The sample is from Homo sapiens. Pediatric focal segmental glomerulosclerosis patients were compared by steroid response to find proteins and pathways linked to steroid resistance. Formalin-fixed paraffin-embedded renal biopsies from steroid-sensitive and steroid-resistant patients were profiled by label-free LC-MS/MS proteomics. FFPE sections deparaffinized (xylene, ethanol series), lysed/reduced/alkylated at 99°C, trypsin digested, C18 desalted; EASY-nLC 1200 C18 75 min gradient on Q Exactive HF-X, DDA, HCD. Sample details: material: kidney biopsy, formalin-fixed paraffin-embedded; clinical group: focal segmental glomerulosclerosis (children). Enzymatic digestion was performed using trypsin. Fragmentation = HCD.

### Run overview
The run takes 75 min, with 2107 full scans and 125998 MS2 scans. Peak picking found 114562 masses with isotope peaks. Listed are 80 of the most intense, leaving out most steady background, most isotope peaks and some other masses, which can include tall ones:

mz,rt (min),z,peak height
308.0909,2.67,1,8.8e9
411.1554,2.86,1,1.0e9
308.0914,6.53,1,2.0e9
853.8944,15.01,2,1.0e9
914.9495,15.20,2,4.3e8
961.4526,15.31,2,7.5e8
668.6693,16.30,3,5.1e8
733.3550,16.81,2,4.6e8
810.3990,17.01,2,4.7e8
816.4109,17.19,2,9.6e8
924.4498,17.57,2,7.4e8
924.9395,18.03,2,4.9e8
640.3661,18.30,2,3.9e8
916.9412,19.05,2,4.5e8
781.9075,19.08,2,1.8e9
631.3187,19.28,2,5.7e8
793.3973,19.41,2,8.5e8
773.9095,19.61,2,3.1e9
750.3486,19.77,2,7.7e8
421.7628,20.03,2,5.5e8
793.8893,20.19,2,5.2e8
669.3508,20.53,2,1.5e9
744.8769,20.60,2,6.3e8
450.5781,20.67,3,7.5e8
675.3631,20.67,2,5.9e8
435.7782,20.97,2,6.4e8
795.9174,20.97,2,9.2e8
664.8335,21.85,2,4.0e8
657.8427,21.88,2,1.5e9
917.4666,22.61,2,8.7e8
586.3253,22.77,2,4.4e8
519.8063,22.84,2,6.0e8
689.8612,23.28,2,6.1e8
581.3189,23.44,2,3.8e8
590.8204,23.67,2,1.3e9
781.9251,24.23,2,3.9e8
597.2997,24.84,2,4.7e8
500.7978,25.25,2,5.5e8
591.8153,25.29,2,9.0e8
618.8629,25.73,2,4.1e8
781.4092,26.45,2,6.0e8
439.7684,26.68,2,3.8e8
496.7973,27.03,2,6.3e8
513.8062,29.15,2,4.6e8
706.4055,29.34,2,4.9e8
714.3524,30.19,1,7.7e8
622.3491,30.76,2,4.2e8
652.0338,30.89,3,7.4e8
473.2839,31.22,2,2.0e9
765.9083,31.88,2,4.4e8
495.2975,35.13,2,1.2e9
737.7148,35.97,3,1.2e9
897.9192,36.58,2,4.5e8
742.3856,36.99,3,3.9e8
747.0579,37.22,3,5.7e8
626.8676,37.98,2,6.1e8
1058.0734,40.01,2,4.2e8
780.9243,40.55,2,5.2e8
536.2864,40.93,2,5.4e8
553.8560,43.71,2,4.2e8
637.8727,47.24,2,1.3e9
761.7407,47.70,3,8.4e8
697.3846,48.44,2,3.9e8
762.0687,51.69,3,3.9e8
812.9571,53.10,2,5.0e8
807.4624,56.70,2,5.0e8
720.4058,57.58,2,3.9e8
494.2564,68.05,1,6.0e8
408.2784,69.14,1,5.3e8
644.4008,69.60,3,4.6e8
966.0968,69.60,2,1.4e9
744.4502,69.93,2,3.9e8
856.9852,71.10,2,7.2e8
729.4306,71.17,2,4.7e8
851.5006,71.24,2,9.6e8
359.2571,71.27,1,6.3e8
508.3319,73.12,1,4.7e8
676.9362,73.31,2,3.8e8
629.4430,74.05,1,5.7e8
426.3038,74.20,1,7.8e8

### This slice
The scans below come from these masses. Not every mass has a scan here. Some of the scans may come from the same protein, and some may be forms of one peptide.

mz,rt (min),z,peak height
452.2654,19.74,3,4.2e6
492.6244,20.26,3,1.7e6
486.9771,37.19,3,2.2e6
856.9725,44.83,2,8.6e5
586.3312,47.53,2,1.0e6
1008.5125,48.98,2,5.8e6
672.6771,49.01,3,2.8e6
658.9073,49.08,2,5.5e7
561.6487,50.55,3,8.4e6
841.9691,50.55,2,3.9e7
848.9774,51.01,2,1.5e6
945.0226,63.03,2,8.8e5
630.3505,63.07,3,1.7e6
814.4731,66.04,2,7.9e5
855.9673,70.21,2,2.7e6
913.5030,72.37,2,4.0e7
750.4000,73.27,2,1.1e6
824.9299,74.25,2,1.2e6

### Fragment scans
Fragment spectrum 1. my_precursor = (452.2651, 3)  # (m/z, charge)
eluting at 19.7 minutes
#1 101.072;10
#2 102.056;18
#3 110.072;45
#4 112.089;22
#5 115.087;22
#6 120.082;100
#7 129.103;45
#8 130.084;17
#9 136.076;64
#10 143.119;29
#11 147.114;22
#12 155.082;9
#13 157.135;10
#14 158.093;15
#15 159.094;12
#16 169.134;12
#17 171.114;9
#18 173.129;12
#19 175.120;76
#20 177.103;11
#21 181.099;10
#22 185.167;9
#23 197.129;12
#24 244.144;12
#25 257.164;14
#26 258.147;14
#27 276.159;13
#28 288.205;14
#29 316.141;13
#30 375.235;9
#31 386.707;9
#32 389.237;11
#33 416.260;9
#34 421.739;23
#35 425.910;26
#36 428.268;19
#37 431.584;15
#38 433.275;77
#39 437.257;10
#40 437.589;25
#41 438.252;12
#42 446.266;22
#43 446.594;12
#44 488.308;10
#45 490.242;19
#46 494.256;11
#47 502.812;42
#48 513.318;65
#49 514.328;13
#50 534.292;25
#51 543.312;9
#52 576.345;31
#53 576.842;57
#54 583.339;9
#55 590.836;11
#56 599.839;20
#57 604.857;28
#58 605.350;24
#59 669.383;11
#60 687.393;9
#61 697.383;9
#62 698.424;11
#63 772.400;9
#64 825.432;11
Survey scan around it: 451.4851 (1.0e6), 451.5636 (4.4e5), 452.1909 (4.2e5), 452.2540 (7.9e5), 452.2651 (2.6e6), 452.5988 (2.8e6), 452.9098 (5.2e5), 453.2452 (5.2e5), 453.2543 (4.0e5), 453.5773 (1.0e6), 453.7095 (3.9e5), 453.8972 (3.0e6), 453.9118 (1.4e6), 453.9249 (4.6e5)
Proposed sequence: [Formyl]-TGFRPVRPQIR (55%)
Protein: D-amino-acid oxidase (DAO, P14920), if the peptide is right
Peak assignments:
| m/z | ion |
|---|---|
| 175.12 | y1 |
| 288.21 | y2 |
| 416.26 | y3 |
| 513.32 | y4 |
| 257.16 | y4^2 |
| 433.28 | y7^2 |
| 490.24 | b4 |
| 421.74 | b7^2 |
| 534.29 | b9^2 |
| 590.84 | b10^2 |
| 158.09 | y1-NH3 |
| 502.81 | y8-NH3^2 |
| 576.35 | y9-NH3^2 |
| 604.86 | y10-NH3^2 |
| 825.43 | b7-NH3 |
| 102.06 | a1 |
| 446.27 | p-H2O^3 |
| 446.59 | p-NH3^3 |
| 169.13 | internal-PV-CO |
| 197.13 | internal-PV |
| 101.07 | immonium Q |
| 112.09 | immonium R-NH3 |
| 120.08 | immonium F |

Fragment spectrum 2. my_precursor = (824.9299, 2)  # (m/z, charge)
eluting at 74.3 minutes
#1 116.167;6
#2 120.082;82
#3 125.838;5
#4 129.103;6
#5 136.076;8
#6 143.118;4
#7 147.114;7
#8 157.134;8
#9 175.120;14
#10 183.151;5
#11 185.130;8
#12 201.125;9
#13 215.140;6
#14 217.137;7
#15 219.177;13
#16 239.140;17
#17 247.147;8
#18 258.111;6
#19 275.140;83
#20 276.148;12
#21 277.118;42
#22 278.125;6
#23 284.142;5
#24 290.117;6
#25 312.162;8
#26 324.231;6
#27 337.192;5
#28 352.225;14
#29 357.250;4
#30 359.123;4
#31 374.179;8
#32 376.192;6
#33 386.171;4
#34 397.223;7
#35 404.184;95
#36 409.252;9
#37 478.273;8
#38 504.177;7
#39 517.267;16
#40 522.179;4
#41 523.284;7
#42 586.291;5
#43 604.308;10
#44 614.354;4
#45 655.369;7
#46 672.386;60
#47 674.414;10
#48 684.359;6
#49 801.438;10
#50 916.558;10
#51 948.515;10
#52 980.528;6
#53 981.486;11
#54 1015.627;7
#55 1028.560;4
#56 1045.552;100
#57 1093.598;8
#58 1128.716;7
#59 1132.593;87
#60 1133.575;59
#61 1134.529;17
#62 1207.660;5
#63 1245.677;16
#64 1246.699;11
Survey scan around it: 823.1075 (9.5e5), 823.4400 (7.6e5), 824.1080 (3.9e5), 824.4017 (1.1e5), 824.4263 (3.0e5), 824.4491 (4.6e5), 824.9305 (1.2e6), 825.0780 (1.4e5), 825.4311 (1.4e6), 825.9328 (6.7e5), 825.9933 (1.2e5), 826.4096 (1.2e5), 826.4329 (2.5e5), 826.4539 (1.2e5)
Proposed sequence: [Formyl]-VFEISPFEPWITR (80%)
Protein: NADH dehydrogenase [ubiquinone] 1 alpha subcomplex subunit 9, mitochondrial (NDUFA9, Q16795), if the peptide is right
Peak assignments:
| m/z | ion |
|---|---|
| 175.12 | y1 |
| 672.39 | y5 |
| 801.44 | y6 |
| 948.52 | y7 |
| 1045.55 | y8 |
| 523.28 | y8^2 |
| 1132.59 | y9 |
| 1245.68 | y10 |
| 275.14 | b2 |
| 404.18 | b3 |
| 517.27 | b4 |
| 604.31 | b5 |
| 655.37 | y5-NH3 |
| 386.17 | b3-H2O |
| 586.29 | b5-H2O |
| 247.15 | a2 |
| 376.19 | a3 |
| 201.13 | internal-IS |
| 215.14 | internal-IT |
| 277.12 | internal-FE |
| 284.14 | internal-PW |
| 397.22 | internal-PWI |
| 120.08 | immonium F |

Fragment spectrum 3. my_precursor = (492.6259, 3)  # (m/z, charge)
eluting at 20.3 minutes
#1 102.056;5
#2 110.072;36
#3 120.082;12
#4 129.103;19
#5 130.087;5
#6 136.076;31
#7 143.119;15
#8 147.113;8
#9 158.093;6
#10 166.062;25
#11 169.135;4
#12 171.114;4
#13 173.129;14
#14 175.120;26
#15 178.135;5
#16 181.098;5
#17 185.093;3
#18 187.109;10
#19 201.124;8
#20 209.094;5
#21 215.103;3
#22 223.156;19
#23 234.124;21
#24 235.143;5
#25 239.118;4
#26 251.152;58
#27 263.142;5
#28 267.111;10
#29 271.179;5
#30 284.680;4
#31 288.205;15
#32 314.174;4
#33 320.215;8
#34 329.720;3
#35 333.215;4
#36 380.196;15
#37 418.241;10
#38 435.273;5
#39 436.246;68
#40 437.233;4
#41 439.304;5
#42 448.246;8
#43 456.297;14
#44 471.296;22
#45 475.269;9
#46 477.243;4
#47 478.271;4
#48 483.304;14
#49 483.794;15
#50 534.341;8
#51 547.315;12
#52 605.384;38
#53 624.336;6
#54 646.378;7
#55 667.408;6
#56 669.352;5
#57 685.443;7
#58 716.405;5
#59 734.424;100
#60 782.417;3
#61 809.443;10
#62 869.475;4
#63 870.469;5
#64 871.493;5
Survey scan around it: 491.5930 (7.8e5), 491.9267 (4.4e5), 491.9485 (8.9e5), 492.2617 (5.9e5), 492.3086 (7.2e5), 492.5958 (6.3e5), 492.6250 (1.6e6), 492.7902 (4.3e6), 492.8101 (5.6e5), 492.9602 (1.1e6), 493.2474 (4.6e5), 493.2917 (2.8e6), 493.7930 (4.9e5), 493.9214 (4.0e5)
Proposed sequence: TVK[Methyl]QPVYVVDVSK (75%)
Protein: NADH dehydrogenase [ubiquinone] 1 alpha subcomplex subunit 9, mitochondrial (NDUFA9, Q16795), if the peptide is right
Peak assignments:
| m/z | ion |
|---|---|
| 147.11 | y1 |
| 333.22 | y3 |
| 448.25 | y4 |
| 547.32 | y5 |
| 646.38 | y6 |
| 809.44 | y7 |
| 201.12 | b2 |
| 471.30 | b4 |
| 284.68 | b5^2 |
| 667.41 | b6 |
| 129.10 | y1-H2O |
| 130.09 | y1-NH3 |
| 173.13 | a2 |
| 136.08 | immonium Y |

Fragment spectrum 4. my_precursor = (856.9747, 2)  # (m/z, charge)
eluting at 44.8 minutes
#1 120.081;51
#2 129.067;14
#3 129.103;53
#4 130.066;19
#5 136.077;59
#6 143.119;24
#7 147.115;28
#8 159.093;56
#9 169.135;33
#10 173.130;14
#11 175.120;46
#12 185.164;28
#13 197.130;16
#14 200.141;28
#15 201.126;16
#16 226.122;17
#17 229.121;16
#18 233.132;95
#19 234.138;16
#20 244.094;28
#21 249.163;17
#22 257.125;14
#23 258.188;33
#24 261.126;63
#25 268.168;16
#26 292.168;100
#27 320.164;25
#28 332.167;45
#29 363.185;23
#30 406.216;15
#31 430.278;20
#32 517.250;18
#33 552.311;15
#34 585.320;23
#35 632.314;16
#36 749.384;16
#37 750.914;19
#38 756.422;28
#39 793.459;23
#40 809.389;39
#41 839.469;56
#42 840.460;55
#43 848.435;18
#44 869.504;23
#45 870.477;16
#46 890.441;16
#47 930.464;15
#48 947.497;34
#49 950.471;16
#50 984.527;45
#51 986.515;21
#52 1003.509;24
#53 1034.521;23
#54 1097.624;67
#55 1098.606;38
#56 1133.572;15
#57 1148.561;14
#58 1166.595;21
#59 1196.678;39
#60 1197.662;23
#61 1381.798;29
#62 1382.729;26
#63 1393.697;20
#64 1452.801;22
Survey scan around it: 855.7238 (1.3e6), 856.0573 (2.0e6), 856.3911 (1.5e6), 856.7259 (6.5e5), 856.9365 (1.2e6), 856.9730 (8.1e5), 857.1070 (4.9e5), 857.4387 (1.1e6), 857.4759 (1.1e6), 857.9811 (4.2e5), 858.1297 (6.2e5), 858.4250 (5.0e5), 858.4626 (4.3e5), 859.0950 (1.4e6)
Proposed sequence: M[Oxidation]IAGQVLDINLAAE[Methyl]PK (80%)
Protein: Heterogeneous nuclear ribonucleoproteins C1/C2 (HNRNPC, P07910), if the peptide is right
Peak assignments:
| m/z | ion |
|---|---|
| 147.12 | y1 |
| 756.42 | y7 |
| 869.50 | y8 |
| 984.53 | y9 |
| 1097.62 | y10 |
| 1196.68 | y11 |
| 1452.80 | y14 |
| 261.13 | b2 |
| 332.17 | b3 |
| 517.25 | b5 |
| 129.10 | y1-H2O |
| 552.31 | b6-CH4SO |
| 233.13 | a2 |
| 257.13 | internal-AGQ |

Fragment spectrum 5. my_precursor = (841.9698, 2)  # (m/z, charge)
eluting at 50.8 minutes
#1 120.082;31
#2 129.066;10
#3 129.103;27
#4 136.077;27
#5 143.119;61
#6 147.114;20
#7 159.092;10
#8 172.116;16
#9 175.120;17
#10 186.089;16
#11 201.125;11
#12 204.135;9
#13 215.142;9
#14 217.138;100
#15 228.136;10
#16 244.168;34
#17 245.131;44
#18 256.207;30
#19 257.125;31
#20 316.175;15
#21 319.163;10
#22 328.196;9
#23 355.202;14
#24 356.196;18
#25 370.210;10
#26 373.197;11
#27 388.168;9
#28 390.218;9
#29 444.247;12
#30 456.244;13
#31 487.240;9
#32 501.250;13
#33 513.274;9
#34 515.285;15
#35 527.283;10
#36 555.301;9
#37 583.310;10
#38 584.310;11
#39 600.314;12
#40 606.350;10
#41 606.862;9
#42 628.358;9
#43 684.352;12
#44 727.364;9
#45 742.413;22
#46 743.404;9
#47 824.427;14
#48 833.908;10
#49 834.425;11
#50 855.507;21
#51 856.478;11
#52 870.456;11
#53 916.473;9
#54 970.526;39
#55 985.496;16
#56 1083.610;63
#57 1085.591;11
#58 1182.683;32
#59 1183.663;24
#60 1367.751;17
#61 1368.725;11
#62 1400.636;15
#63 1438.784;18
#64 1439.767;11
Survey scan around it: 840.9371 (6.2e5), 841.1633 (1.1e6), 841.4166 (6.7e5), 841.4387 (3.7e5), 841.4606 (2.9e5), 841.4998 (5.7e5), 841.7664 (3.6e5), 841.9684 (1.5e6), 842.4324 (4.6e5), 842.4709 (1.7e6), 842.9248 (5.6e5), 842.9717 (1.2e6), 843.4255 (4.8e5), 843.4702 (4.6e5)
Proposed sequence: MIAGQVLDINLAAEPK (99%)
Protein: Heterogeneous nuclear ribonucleoproteins C1/C2 (HNRNPC, P07910)
Peak assignments:
| m/z | ion |
|---|---|
| 147.11 | y1 |
| 244.17 | y2 |
| 444.25 | y4 |
| 515.29 | y5 |
| 628.36 | y6 |
| 742.41 | y7 |
| 855.51 | y8 |
| 970.53 | y9 |
| 1083.61 | y10 |
| 1182.68 | y11 |
| 1367.75 | y13 |
| 1438.78 | y14 |
| 245.13 | b2 |
| 316.18 | b3 |
| 373.20 | b4 |
| 501.25 | b5 |
| 600.31 | b6 |
| 1439.77 | b14 |
| 129.10 | y1-H2O |
| 355.20 | y3-H2O |
| 217.14 | a2 |
| 129.07 | internal-AG |
| 186.09 | internal-GQ |
| 228.14 | internal-QV |
| 257.13 | internal-AGQ |
| 356.20 | internal-AGQV |
| 370.21 | internal-IAGQ |

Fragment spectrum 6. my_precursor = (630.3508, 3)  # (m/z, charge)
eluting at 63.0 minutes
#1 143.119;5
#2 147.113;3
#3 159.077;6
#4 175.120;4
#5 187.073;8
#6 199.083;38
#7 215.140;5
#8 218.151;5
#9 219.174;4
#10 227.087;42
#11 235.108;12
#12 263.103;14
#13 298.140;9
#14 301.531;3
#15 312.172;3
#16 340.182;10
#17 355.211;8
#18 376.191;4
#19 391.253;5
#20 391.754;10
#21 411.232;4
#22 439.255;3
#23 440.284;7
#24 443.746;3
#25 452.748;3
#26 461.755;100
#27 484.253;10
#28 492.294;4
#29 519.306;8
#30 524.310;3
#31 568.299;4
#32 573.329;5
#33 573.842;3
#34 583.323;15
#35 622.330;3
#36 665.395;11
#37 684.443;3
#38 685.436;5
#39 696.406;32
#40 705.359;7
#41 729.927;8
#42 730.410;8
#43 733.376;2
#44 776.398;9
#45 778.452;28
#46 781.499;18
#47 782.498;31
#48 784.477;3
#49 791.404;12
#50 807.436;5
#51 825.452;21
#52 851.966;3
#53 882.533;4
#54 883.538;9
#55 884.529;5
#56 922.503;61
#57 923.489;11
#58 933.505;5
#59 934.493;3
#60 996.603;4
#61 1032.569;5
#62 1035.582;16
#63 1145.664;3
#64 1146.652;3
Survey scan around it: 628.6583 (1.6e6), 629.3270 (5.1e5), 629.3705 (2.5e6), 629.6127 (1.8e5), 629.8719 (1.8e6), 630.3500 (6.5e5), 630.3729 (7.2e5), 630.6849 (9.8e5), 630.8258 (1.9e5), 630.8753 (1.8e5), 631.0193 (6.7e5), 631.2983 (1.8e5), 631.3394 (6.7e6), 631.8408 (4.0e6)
Proposed sequence: DAFPEAIIVK[Methyl]PSDIFGR (40%)
Protein: NADH dehydrogenase [ubiquinone] 1 alpha subcomplex subunit 9, mitochondrial (NDUFA9, Q16795), if the peptide is right
Peak assignments:
| m/z | ion |
|---|---|
| 175.12 | y1 |
| 492.29 | y4 |
| 791.40 | y7 |
| 933.51 | y8 |
| 1032.57 | y9 |
| 1145.66 | y10 |
| 573.33 | y10^2 |
| 665.40 | y12^2 |
| 729.93 | y13^2 |
| 778.45 | y14^2 |
| 851.97 | y15^2 |
| 187.07 | b2 |
| 159.08 | a2 |

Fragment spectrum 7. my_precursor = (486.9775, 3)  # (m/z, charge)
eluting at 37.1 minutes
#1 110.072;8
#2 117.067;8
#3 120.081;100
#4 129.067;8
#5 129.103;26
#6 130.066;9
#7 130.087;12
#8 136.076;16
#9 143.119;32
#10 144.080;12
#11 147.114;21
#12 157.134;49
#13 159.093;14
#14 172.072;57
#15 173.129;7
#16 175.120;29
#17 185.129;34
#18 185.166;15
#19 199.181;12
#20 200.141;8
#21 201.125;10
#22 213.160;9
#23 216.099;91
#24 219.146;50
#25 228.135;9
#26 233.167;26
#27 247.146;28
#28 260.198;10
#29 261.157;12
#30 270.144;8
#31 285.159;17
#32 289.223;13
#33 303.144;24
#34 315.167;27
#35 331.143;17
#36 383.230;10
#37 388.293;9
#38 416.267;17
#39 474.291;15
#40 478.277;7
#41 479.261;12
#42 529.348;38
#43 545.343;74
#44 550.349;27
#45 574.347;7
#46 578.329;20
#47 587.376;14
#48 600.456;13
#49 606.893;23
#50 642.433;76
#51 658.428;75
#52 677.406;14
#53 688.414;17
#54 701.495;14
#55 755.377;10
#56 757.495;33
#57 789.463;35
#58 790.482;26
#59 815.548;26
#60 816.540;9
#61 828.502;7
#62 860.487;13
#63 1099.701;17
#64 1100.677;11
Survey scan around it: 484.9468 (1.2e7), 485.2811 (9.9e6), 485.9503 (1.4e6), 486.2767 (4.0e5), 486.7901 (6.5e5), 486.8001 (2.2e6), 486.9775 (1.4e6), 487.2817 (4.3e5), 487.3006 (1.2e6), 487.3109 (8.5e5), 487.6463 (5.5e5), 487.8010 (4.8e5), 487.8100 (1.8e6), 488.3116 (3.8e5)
Proposed sequence: VFIGNLNTLVVK[Methyl]K (90%)
Protein: Heterogeneous nuclear ribonucleoproteins C1/C2 (HNRNPC, P07910) (or a close relative)
Peak assignments:
| m/z | ion |
|---|---|
| 147.11 | y1 |
| 289.22 | y2 |
| 388.29 | y3 |
| 600.46 | y5 |
| 701.50 | y6 |
| 815.55 | y7 |
| 1099.70 | y10 |
| 550.35 | y10^2 |
| 606.89 | y11^2 |
| 247.15 | b2 |
| 129.10 | y1-H2O |
| 130.09 | y1-NH3 |
| 219.15 | a2 |
| 285.16 | internal-IGN |
| 120.08 | immonium F |

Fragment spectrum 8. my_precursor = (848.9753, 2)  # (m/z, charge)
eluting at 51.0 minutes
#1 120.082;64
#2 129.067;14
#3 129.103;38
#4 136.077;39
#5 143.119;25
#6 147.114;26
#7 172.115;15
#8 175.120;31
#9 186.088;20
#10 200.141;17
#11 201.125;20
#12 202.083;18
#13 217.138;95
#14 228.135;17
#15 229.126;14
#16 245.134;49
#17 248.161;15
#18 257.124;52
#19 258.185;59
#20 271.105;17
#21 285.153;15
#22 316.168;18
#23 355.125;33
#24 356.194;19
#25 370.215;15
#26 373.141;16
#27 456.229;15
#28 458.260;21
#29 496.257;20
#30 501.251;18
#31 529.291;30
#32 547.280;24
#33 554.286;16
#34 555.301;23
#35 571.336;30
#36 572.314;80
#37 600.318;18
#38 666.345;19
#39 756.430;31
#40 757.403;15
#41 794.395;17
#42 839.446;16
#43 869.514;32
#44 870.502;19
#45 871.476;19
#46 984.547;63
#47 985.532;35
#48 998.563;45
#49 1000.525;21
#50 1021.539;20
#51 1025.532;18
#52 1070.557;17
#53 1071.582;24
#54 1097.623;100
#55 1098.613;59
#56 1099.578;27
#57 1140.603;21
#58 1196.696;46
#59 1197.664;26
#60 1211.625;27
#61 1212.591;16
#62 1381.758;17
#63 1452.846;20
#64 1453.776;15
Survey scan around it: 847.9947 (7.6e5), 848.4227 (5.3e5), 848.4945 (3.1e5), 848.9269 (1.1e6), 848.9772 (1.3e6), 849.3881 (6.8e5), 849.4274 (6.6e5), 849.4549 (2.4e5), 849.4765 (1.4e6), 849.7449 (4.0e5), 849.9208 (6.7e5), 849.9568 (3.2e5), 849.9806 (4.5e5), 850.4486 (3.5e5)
Proposed sequence: MIAGQVLDINLAAE[Methyl]PK (30%) / MIAGQVLDINLAAEPK[Methyl] (30%)
Too few site-determining ions to place the modification firmly.
Protein: Heterogeneous nuclear ribonucleoproteins C1/C2 (HNRNPC, P07910), if the peptide is right
Peak assignments for the first candidate:
| m/z | ion |
|---|---|
| 147.11 | y1 |
| 458.26 | y4 |
| 529.29 | y5 |
| 756.43 | y7 |
| 869.51 | y8 |
| 984.55 | y9 |
| 1097.62 | y10 |
| 1196.70 | y11 |
| 1381.76 | y13 |
| 245.13 | b2 |
| 316.17 | b3 |
| 501.25 | b5 |
| 600.32 | b6 |
| 1453.78 | b14 |
| 129.10 | y1-H2O |
| 217.14 | a2 |
| 257.12 | internal-AGQ |
| 356.19 | internal-AGQV |

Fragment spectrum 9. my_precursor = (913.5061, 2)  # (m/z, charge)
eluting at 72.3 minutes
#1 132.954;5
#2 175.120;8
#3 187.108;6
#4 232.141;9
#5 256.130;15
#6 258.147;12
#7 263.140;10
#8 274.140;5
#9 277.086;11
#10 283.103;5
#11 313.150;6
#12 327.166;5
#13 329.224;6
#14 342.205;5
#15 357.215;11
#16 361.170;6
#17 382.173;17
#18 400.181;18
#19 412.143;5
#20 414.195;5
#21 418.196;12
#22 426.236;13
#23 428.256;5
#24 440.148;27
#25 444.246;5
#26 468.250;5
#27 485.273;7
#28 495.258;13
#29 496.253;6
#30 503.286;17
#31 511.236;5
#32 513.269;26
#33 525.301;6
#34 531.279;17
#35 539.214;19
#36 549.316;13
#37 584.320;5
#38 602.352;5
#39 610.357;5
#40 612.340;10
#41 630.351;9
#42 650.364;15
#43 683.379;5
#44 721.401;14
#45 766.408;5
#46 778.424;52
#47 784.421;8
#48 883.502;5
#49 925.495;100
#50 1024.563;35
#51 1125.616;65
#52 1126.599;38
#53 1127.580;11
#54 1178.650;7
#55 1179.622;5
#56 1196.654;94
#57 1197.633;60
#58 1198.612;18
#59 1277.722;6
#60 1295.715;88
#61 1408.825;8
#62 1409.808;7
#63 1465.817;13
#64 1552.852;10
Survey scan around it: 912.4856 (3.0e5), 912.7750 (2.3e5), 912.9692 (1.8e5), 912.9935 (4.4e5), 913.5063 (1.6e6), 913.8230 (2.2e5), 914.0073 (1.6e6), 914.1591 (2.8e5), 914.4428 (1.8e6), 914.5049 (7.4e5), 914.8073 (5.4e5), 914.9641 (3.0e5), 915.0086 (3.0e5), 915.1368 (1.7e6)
Proposed sequence: SSVSGIVATVFGATGFLGR (99%)
Protein: NADH dehydrogenase [ubiquinone] 1 alpha subcomplex subunit 9, mitochondrial (NDUFA9, Q16795)
Peak assignments:
| m/z | ion |
|---|---|
| 175.12 | y1 |
| 232.14 | y2 |
| 549.32 | y5 |
| 650.36 | y6 |
| 721.40 | y7 |
| 778.42 | y8 |
| 925.50 | y9 |
| 1024.56 | y10 |
| 1125.62 | y11 |
| 1196.65 | y12 |
| 1295.72 | y13 |
| 1465.82 | y15 |
| 1552.85 | y16 |
| 274.14 | b3 |
| 361.17 | b4 |
| 418.20 | b5 |
| 531.28 | b6 |
| 630.35 | b7 |
| 1179.62 | y12-NH3 |
| 256.13 | b3-H2O |
| 400.18 | b5-H2O |
| 513.27 | b6-H2O |
| 612.34 | b7-H2O |
| 683.38 | b8-H2O |
| 784.42 | b9-H2O |
| 883.50 | b10-H2O |
| 503.29 | a6 |
| 602.35 | a7 |
| 187.11 | internal-SV |
| 258.15 | internal-SGI |
| 357.22 | internal-VSGI |

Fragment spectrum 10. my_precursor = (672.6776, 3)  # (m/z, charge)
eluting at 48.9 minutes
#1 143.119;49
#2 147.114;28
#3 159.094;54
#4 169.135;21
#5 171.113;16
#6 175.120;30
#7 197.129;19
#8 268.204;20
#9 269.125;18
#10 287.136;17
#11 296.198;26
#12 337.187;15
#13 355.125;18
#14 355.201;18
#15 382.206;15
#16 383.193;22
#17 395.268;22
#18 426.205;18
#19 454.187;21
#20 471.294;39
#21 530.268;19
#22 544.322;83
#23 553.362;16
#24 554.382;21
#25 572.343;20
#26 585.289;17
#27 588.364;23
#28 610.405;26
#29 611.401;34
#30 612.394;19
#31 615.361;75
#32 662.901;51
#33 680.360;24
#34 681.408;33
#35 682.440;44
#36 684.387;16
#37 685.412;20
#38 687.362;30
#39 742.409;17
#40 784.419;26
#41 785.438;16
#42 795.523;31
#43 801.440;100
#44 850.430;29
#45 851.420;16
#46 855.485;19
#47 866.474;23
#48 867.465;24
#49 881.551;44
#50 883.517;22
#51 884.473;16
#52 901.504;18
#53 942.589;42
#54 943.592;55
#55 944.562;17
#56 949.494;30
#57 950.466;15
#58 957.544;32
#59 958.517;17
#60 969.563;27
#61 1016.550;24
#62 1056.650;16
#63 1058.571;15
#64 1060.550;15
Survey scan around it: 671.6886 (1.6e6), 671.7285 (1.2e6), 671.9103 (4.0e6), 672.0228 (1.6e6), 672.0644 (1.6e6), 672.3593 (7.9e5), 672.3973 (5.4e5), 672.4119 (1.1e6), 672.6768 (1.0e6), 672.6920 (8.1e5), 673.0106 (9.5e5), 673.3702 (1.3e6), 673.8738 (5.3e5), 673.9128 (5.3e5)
Proposed sequence: EGADVIVNC[Carbamidomethyl]TGVWAGALQR (90%)
Protein: D-amino-acid oxidase (DAO, P14920)
Peak assignments:
| m/z | ion |
|---|---|
| 175.12 | y1 |
| 544.32 | y5 |
| 615.36 | y6 |
| 801.44 | y7 |
| 957.54 | y9 |
| 1058.57 | y10 |
| 585.29 | b6 |
| 784.42 | y7-NH3 |
| 355.13 | b4-H2O |
| 454.19 | b5-H2O |
| 159.09 | immonium W |

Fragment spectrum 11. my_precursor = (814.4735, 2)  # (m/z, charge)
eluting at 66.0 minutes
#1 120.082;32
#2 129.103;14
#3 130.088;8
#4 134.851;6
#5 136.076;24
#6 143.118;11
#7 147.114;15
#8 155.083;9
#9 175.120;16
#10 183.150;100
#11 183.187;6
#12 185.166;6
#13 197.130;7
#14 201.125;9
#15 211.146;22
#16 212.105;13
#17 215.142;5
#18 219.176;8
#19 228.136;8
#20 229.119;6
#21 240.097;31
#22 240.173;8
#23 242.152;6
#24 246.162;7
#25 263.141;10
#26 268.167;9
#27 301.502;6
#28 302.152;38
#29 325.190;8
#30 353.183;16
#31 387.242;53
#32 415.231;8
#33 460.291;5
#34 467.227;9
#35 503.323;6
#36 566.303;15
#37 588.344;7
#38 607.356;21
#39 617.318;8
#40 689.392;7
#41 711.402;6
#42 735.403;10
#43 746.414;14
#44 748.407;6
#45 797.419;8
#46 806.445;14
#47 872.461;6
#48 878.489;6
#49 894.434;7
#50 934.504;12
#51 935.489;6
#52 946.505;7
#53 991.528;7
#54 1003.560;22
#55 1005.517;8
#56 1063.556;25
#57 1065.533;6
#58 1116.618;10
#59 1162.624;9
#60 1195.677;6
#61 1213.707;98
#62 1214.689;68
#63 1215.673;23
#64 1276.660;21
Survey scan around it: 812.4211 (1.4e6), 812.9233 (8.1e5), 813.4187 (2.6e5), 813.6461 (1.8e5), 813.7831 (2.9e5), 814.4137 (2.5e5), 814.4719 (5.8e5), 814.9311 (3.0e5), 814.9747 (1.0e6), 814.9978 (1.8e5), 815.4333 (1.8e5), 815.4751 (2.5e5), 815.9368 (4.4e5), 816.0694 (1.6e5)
Proposed sequence: FGPIPLGSLGWK[Formyl]TVK (85%)
Protein: NADH dehydrogenase [ubiquinone] 1 alpha subcomplex subunit 9, mitochondrial (NDUFA9, Q16795)
Peak assignments:
| m/z | ion |
|---|---|
| 147.11 | y1 |
| 503.32 | y4 |
| 689.39 | y5 |
| 746.41 | y6 |
| 1003.56 | y9 |
| 1213.71 | y11 |
| 607.36 | y11^2 |
| 302.15 | b3 |
| 415.23 | b4 |
| 129.10 | y1-H2O |
| 130.09 | y1-NH3 |
| 1195.68 | y11-H2O |
| 387.24 | a4 |
| 268.17 | internal-GPI |
| 120.08 | immonium F |

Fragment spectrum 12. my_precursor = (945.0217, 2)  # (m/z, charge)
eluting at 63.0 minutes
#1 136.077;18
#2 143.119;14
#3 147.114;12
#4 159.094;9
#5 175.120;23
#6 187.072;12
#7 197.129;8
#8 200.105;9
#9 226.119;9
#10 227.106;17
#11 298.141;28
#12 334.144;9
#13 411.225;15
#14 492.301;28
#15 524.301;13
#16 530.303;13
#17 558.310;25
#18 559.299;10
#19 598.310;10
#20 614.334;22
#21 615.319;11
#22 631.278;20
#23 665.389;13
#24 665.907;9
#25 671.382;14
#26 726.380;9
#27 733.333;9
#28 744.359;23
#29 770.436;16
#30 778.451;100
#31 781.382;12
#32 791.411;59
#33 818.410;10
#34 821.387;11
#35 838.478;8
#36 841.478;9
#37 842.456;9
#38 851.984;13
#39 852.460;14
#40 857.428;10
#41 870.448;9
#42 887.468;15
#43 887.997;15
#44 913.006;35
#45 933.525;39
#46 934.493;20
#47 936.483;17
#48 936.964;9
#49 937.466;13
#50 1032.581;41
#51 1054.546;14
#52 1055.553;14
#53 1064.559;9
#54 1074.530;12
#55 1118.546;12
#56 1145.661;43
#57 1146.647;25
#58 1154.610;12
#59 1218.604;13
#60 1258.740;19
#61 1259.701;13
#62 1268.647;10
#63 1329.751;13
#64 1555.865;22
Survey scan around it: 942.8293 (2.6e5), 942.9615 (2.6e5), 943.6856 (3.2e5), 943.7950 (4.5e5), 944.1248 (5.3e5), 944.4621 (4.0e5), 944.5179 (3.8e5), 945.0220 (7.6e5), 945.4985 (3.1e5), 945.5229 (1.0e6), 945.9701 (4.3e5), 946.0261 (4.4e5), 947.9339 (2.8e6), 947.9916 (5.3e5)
Proposed sequence: DAFPEAIIVK[Methyl]PSDIFGR (90%)
Protein: NADH dehydrogenase [ubiquinone] 1 alpha subcomplex subunit 9, mitochondrial (NDUFA9, Q16795)
Peak assignments:
| m/z | ion |
|---|---|
| 175.12 | y1 |
| 492.30 | y4 |
| 791.41 | y7 |
| 933.53 | y8 |
| 1032.58 | y9 |
| 1145.66 | y10 |
| 1258.74 | y11 |
| 665.39 | y12^2 |
| 1555.87 | y14 |
| 778.45 | y14^2 |
| 851.98 | y15^2 |
| 187.07 | b2 |
| 334.14 | b3 |
| 631.28 | b6 |
| 744.36 | b7 |
| 857.43 | b8 |
| 936.48 | p-NH3^2 |
| 227.11 | internal-PE |
| 298.14 | internal-PEA |
| 411.23 | internal-PEAI |

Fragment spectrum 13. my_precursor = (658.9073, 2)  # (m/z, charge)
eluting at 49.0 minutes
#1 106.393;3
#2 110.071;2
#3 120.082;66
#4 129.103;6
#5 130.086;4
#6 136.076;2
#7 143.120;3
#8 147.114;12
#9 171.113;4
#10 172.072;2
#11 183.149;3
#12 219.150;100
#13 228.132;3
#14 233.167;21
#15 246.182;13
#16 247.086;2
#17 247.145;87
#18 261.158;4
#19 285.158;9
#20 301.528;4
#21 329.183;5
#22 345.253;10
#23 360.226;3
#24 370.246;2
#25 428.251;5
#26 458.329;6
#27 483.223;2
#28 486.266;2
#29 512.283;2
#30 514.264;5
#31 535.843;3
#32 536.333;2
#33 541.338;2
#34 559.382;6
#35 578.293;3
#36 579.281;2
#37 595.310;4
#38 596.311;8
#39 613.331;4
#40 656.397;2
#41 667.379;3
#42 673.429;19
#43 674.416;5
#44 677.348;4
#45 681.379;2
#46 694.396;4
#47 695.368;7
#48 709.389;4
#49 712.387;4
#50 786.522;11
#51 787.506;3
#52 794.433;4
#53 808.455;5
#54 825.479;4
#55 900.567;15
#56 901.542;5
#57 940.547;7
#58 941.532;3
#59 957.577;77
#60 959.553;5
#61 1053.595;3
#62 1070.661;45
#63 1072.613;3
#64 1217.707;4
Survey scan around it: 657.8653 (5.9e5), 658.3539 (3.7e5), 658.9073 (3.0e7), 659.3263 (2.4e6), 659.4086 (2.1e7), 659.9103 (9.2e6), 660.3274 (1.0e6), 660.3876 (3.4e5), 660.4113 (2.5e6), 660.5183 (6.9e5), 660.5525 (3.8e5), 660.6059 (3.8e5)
Compared with scan 7, this peptide measures about 142.11 Da lighter. Shared peaks include that scan's b2 and y1. Moved by the same mass: scan 7's y3 to 246.18 (y2 here), y6 to 559.38 (y5 here), y7 to 673.43 (y6 here), y10 to 957.58 (y9 here).
Proposed sequence: VFIGNLNTLVVK (99%)
Protein: Heterogeneous nuclear ribonucleoproteins C1/C2 (HNRNPC, P07910) (or a close relative)
Peak assignments:
| m/z | ion |
|---|---|
| 147.11 | y1 |
| 246.18 | y2 |
| 345.25 | y3 |
| 458.33 | y4 |
| 559.38 | y5 |
| 673.43 | y6 |
| 786.52 | y7 |
| 900.57 | y8 |
| 957.58 | y9 |
| 1070.66 | y10 |
| 1217.71 | y11 |
| 247.15 | b2 |
| 360.23 | b3 |
| 129.10 | y1-H2O |
| 130.09 | y1-NH3 |
| 656.40 | y6-NH3 |
| 940.55 | y9-NH3 |
| 514.26 | b5-NH3 |
| 1053.60 | b10-H2O |
| 219.15 | a2 |
| 143.12 | internal-IG-CO |
| 171.11 | internal-IG |
| 172.07 | internal-GN |
| 285.16 | internal-IGN |
| 329.18 | internal-LNT |
| 428.25 | internal-NTLV |
| 120.08 | immonium F |

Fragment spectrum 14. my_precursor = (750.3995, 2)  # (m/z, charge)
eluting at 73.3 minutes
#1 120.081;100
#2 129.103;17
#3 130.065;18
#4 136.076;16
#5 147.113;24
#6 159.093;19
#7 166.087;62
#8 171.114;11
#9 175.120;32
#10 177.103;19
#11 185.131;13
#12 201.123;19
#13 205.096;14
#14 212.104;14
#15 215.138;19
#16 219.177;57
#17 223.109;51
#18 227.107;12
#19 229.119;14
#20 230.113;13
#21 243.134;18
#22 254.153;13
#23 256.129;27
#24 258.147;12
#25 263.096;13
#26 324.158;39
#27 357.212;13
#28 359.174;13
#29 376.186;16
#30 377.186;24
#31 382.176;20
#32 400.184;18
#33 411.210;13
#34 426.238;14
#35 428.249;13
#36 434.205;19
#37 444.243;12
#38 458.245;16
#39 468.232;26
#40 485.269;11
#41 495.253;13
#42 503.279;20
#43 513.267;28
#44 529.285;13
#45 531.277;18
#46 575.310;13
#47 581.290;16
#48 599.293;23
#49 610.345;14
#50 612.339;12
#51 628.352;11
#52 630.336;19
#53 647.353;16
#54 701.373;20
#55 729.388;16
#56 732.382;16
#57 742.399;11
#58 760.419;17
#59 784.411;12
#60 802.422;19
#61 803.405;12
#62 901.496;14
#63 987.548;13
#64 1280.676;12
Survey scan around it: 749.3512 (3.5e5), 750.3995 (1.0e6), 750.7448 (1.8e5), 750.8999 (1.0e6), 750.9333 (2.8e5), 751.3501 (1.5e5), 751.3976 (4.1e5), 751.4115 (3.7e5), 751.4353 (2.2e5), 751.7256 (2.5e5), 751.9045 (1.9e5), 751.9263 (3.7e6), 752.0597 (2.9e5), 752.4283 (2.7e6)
Relative to scan 9, the neutral mass is about 326.21 Da lighter. The peaks in common include scan 9's b6 and b7. Moved by the same mass: that scan's y5 to 223.11 (y2 here), y6 to 324.16 (y3 here), y9 to 599.29 (y6 here).
Proposed sequence: SSVSGIVATVFGATGF (99%)
Protein: NADH dehydrogenase [ubiquinone] 1 alpha subcomplex subunit 9, mitochondrial (NDUFA9, Q16795)
Peak assignments:
| m/z | ion |
|---|---|
| 166.09 | y1 |
| 223.11 | y2 |
| 324.16 | y3 |
| 599.29 | y6 |
| 531.28 | b6 |
| 630.34 | b7 |
| 701.37 | b8 |
| 802.42 | b9 |
| 901.50 | b10 |
| 205.10 | y2-H2O |
| 377.19 | y4-H2O |
| 434.21 | y5-H2O |
| 256.13 | b3-H2O |
| 400.18 | b5-H2O |
| 513.27 | b6-H2O |
| 612.34 | b7-H2O |
| 784.41 | b9-H2O |
| 503.28 | a6 |
| 212.10 | internal-GAT-H2O |
| 230.11 | internal-GAT |
| 357.21 | internal-VSGI |
| 120.08 | immonium F |

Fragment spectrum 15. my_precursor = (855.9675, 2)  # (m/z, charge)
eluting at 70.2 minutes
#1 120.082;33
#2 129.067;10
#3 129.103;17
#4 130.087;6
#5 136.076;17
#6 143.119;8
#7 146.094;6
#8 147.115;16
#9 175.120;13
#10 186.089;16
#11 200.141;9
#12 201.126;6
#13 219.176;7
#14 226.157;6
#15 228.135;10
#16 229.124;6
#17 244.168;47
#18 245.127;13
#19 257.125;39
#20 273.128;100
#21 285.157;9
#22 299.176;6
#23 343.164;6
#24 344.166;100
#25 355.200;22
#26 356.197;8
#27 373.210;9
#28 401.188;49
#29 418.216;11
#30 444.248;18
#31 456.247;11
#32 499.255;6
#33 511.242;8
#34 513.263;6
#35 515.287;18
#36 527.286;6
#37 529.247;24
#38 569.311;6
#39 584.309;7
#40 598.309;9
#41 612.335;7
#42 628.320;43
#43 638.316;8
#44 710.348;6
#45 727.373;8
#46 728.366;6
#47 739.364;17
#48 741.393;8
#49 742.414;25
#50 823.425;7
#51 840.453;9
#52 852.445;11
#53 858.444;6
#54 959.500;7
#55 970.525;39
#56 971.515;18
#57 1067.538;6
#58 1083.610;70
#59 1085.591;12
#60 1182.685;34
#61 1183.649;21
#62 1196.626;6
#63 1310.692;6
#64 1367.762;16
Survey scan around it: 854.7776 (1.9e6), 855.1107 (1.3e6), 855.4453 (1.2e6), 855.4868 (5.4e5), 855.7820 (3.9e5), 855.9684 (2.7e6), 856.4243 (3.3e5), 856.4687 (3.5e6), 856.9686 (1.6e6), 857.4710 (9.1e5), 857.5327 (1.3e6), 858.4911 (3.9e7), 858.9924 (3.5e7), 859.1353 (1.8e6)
Against scan 5, this peptide measures about 28.00 Da heavier. Recurring here: scan 5's y2, y4, y5, y7, y9, y10, y11 and y13. Shifted by that mass: that scan's b2 to 273.13, b3 to 344.17, b4 to 401.19, b5 to 529.25, b6 to 628.32.
Proposed sequence: [Formyl]-MIAGQVLDINLAAEPK (90%)
Protein: Heterogeneous nuclear ribonucleoproteins C1/C2 (HNRNPC, P07910)
Peak assignments:
| m/z | ion |
|---|---|
| 147.12 | y1 |
| 244.17 | y2 |
| 373.21 | y3 |
| 444.25 | y4 |
| 515.29 | y5 |
| 742.41 | y7 |
| 970.53 | y9 |
| 1083.61 | y10 |
| 1182.69 | y11 |
| 1367.76 | y13 |
| 273.13 | b2 |
| 344.17 | b3 |
| 401.19 | b4 |
| 529.25 | b5 |
| 628.32 | b6 |
| 741.39 | b7 |
| 129.10 | y1-H2O |
| 130.09 | y1-NH3 |
| 226.16 | y2-H2O |
| 355.20 | y3-H2O |
| 129.07 | internal-AG |
| 186.09 | internal-GQ |
| 200.14 | internal-QV-CO |
| 228.14 | internal-QV |
| 257.13 | internal-AGQ |
| 285.16 | internal-GQV |
| 343.16 | internal-DIN |
| 356.20 | internal-AGQV |
| 456.25 | internal-QVLD |

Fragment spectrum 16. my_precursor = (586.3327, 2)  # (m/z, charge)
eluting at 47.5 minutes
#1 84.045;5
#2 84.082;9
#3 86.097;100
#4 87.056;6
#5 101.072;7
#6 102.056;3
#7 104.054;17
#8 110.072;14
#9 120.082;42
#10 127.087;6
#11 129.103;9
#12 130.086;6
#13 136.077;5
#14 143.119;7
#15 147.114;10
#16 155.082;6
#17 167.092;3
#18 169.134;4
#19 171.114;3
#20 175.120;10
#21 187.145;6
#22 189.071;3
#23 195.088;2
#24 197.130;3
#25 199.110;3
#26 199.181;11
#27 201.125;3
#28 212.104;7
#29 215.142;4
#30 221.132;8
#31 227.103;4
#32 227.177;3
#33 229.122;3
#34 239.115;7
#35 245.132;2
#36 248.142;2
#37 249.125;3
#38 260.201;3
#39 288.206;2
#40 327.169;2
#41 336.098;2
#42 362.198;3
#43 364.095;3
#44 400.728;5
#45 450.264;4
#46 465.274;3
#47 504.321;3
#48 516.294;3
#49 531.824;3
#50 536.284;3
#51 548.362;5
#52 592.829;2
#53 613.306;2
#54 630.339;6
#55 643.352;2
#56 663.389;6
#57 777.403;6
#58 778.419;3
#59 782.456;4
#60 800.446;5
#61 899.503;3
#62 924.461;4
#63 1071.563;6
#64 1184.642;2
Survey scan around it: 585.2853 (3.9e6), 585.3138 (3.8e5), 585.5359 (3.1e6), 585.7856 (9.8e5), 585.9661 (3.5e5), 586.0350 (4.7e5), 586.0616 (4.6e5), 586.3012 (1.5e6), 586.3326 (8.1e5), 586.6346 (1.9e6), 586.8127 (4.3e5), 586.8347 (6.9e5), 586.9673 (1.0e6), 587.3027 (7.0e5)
Proposed sequence: unassigned

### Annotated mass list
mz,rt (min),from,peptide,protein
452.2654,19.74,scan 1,[Formyl]-TGFRPVRPQIR (uncertain),"DAO, if the peptide is right"
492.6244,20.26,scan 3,TVK[Methyl]QPVYVVDVSK (uncertain),"NDUFA9, if the peptide is right"
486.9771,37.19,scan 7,VFIGNLNTLVVK[Methyl]K,HNRNPC (or a close relative)
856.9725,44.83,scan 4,M[Oxidation]IAGQVLDINLAAE[Methyl]PK (uncertain),"HNRNPC, if the peptide is right"
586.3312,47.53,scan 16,unknown,-
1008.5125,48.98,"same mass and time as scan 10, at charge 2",EGADVIVNC[Carbamidomethyl]TGVWAGALQR,DAO
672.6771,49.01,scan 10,EGADVIVNC[Carbamidomethyl]TGVWAGALQR,DAO
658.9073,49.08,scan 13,VFIGNLNTLVVK,HNRNPC (or a close relative)
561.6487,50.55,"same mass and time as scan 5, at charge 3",MIAGQVLDINLAAEPK,HNRNPC
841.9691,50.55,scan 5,MIAGQVLDINLAAEPK,HNRNPC
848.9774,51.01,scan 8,MIAGQVLDINLAAE[Methyl]PK (only a guess),"HNRNPC, if the peptide is right"
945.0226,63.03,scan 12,DAFPEAIIVK[Methyl]PSDIFGR,NDUFA9
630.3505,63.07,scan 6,DAFPEAIIVK[Methyl]PSDIFGR (only a guess),"NDUFA9, if the peptide is right"
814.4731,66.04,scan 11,FGPIPLGSLGWK[Formyl]TVK,NDUFA9
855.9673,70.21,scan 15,[Formyl]-MIAGQVLDINLAAEPK,HNRNPC
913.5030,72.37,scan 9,SSVSGIVATVFGATGFLGR,NDUFA9
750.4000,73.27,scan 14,SSVSGIVATVFGATGF,NDUFA9
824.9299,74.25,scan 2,[Formyl]-VFEISPFEPWITR (uncertain),"NDUFA9, if the peptide is right"

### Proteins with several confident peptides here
- Scans 5, 7, 13 and 15: 3 peptides of Heterogeneous nuclear ribonucleoproteins C1/C2 (HNRNPC, P07910). These scans cover residues 18-30 and 74-89 of its 306 residues. 2 of the peptides could also come from a close relative. Scans 4 and 8 may belong here too.
- Scans 9, 11, 12 and 14: 4 peptides of NADH dehydrogenase [ubiquinone] 1 alpha subcomplex subunit 9, mitochondrial (NDUFA9, Q16795). These scans cover residues 49-67, 193-209 and 223-237 of its 377 residues. Scans 2, 3 and 6 may belong here too.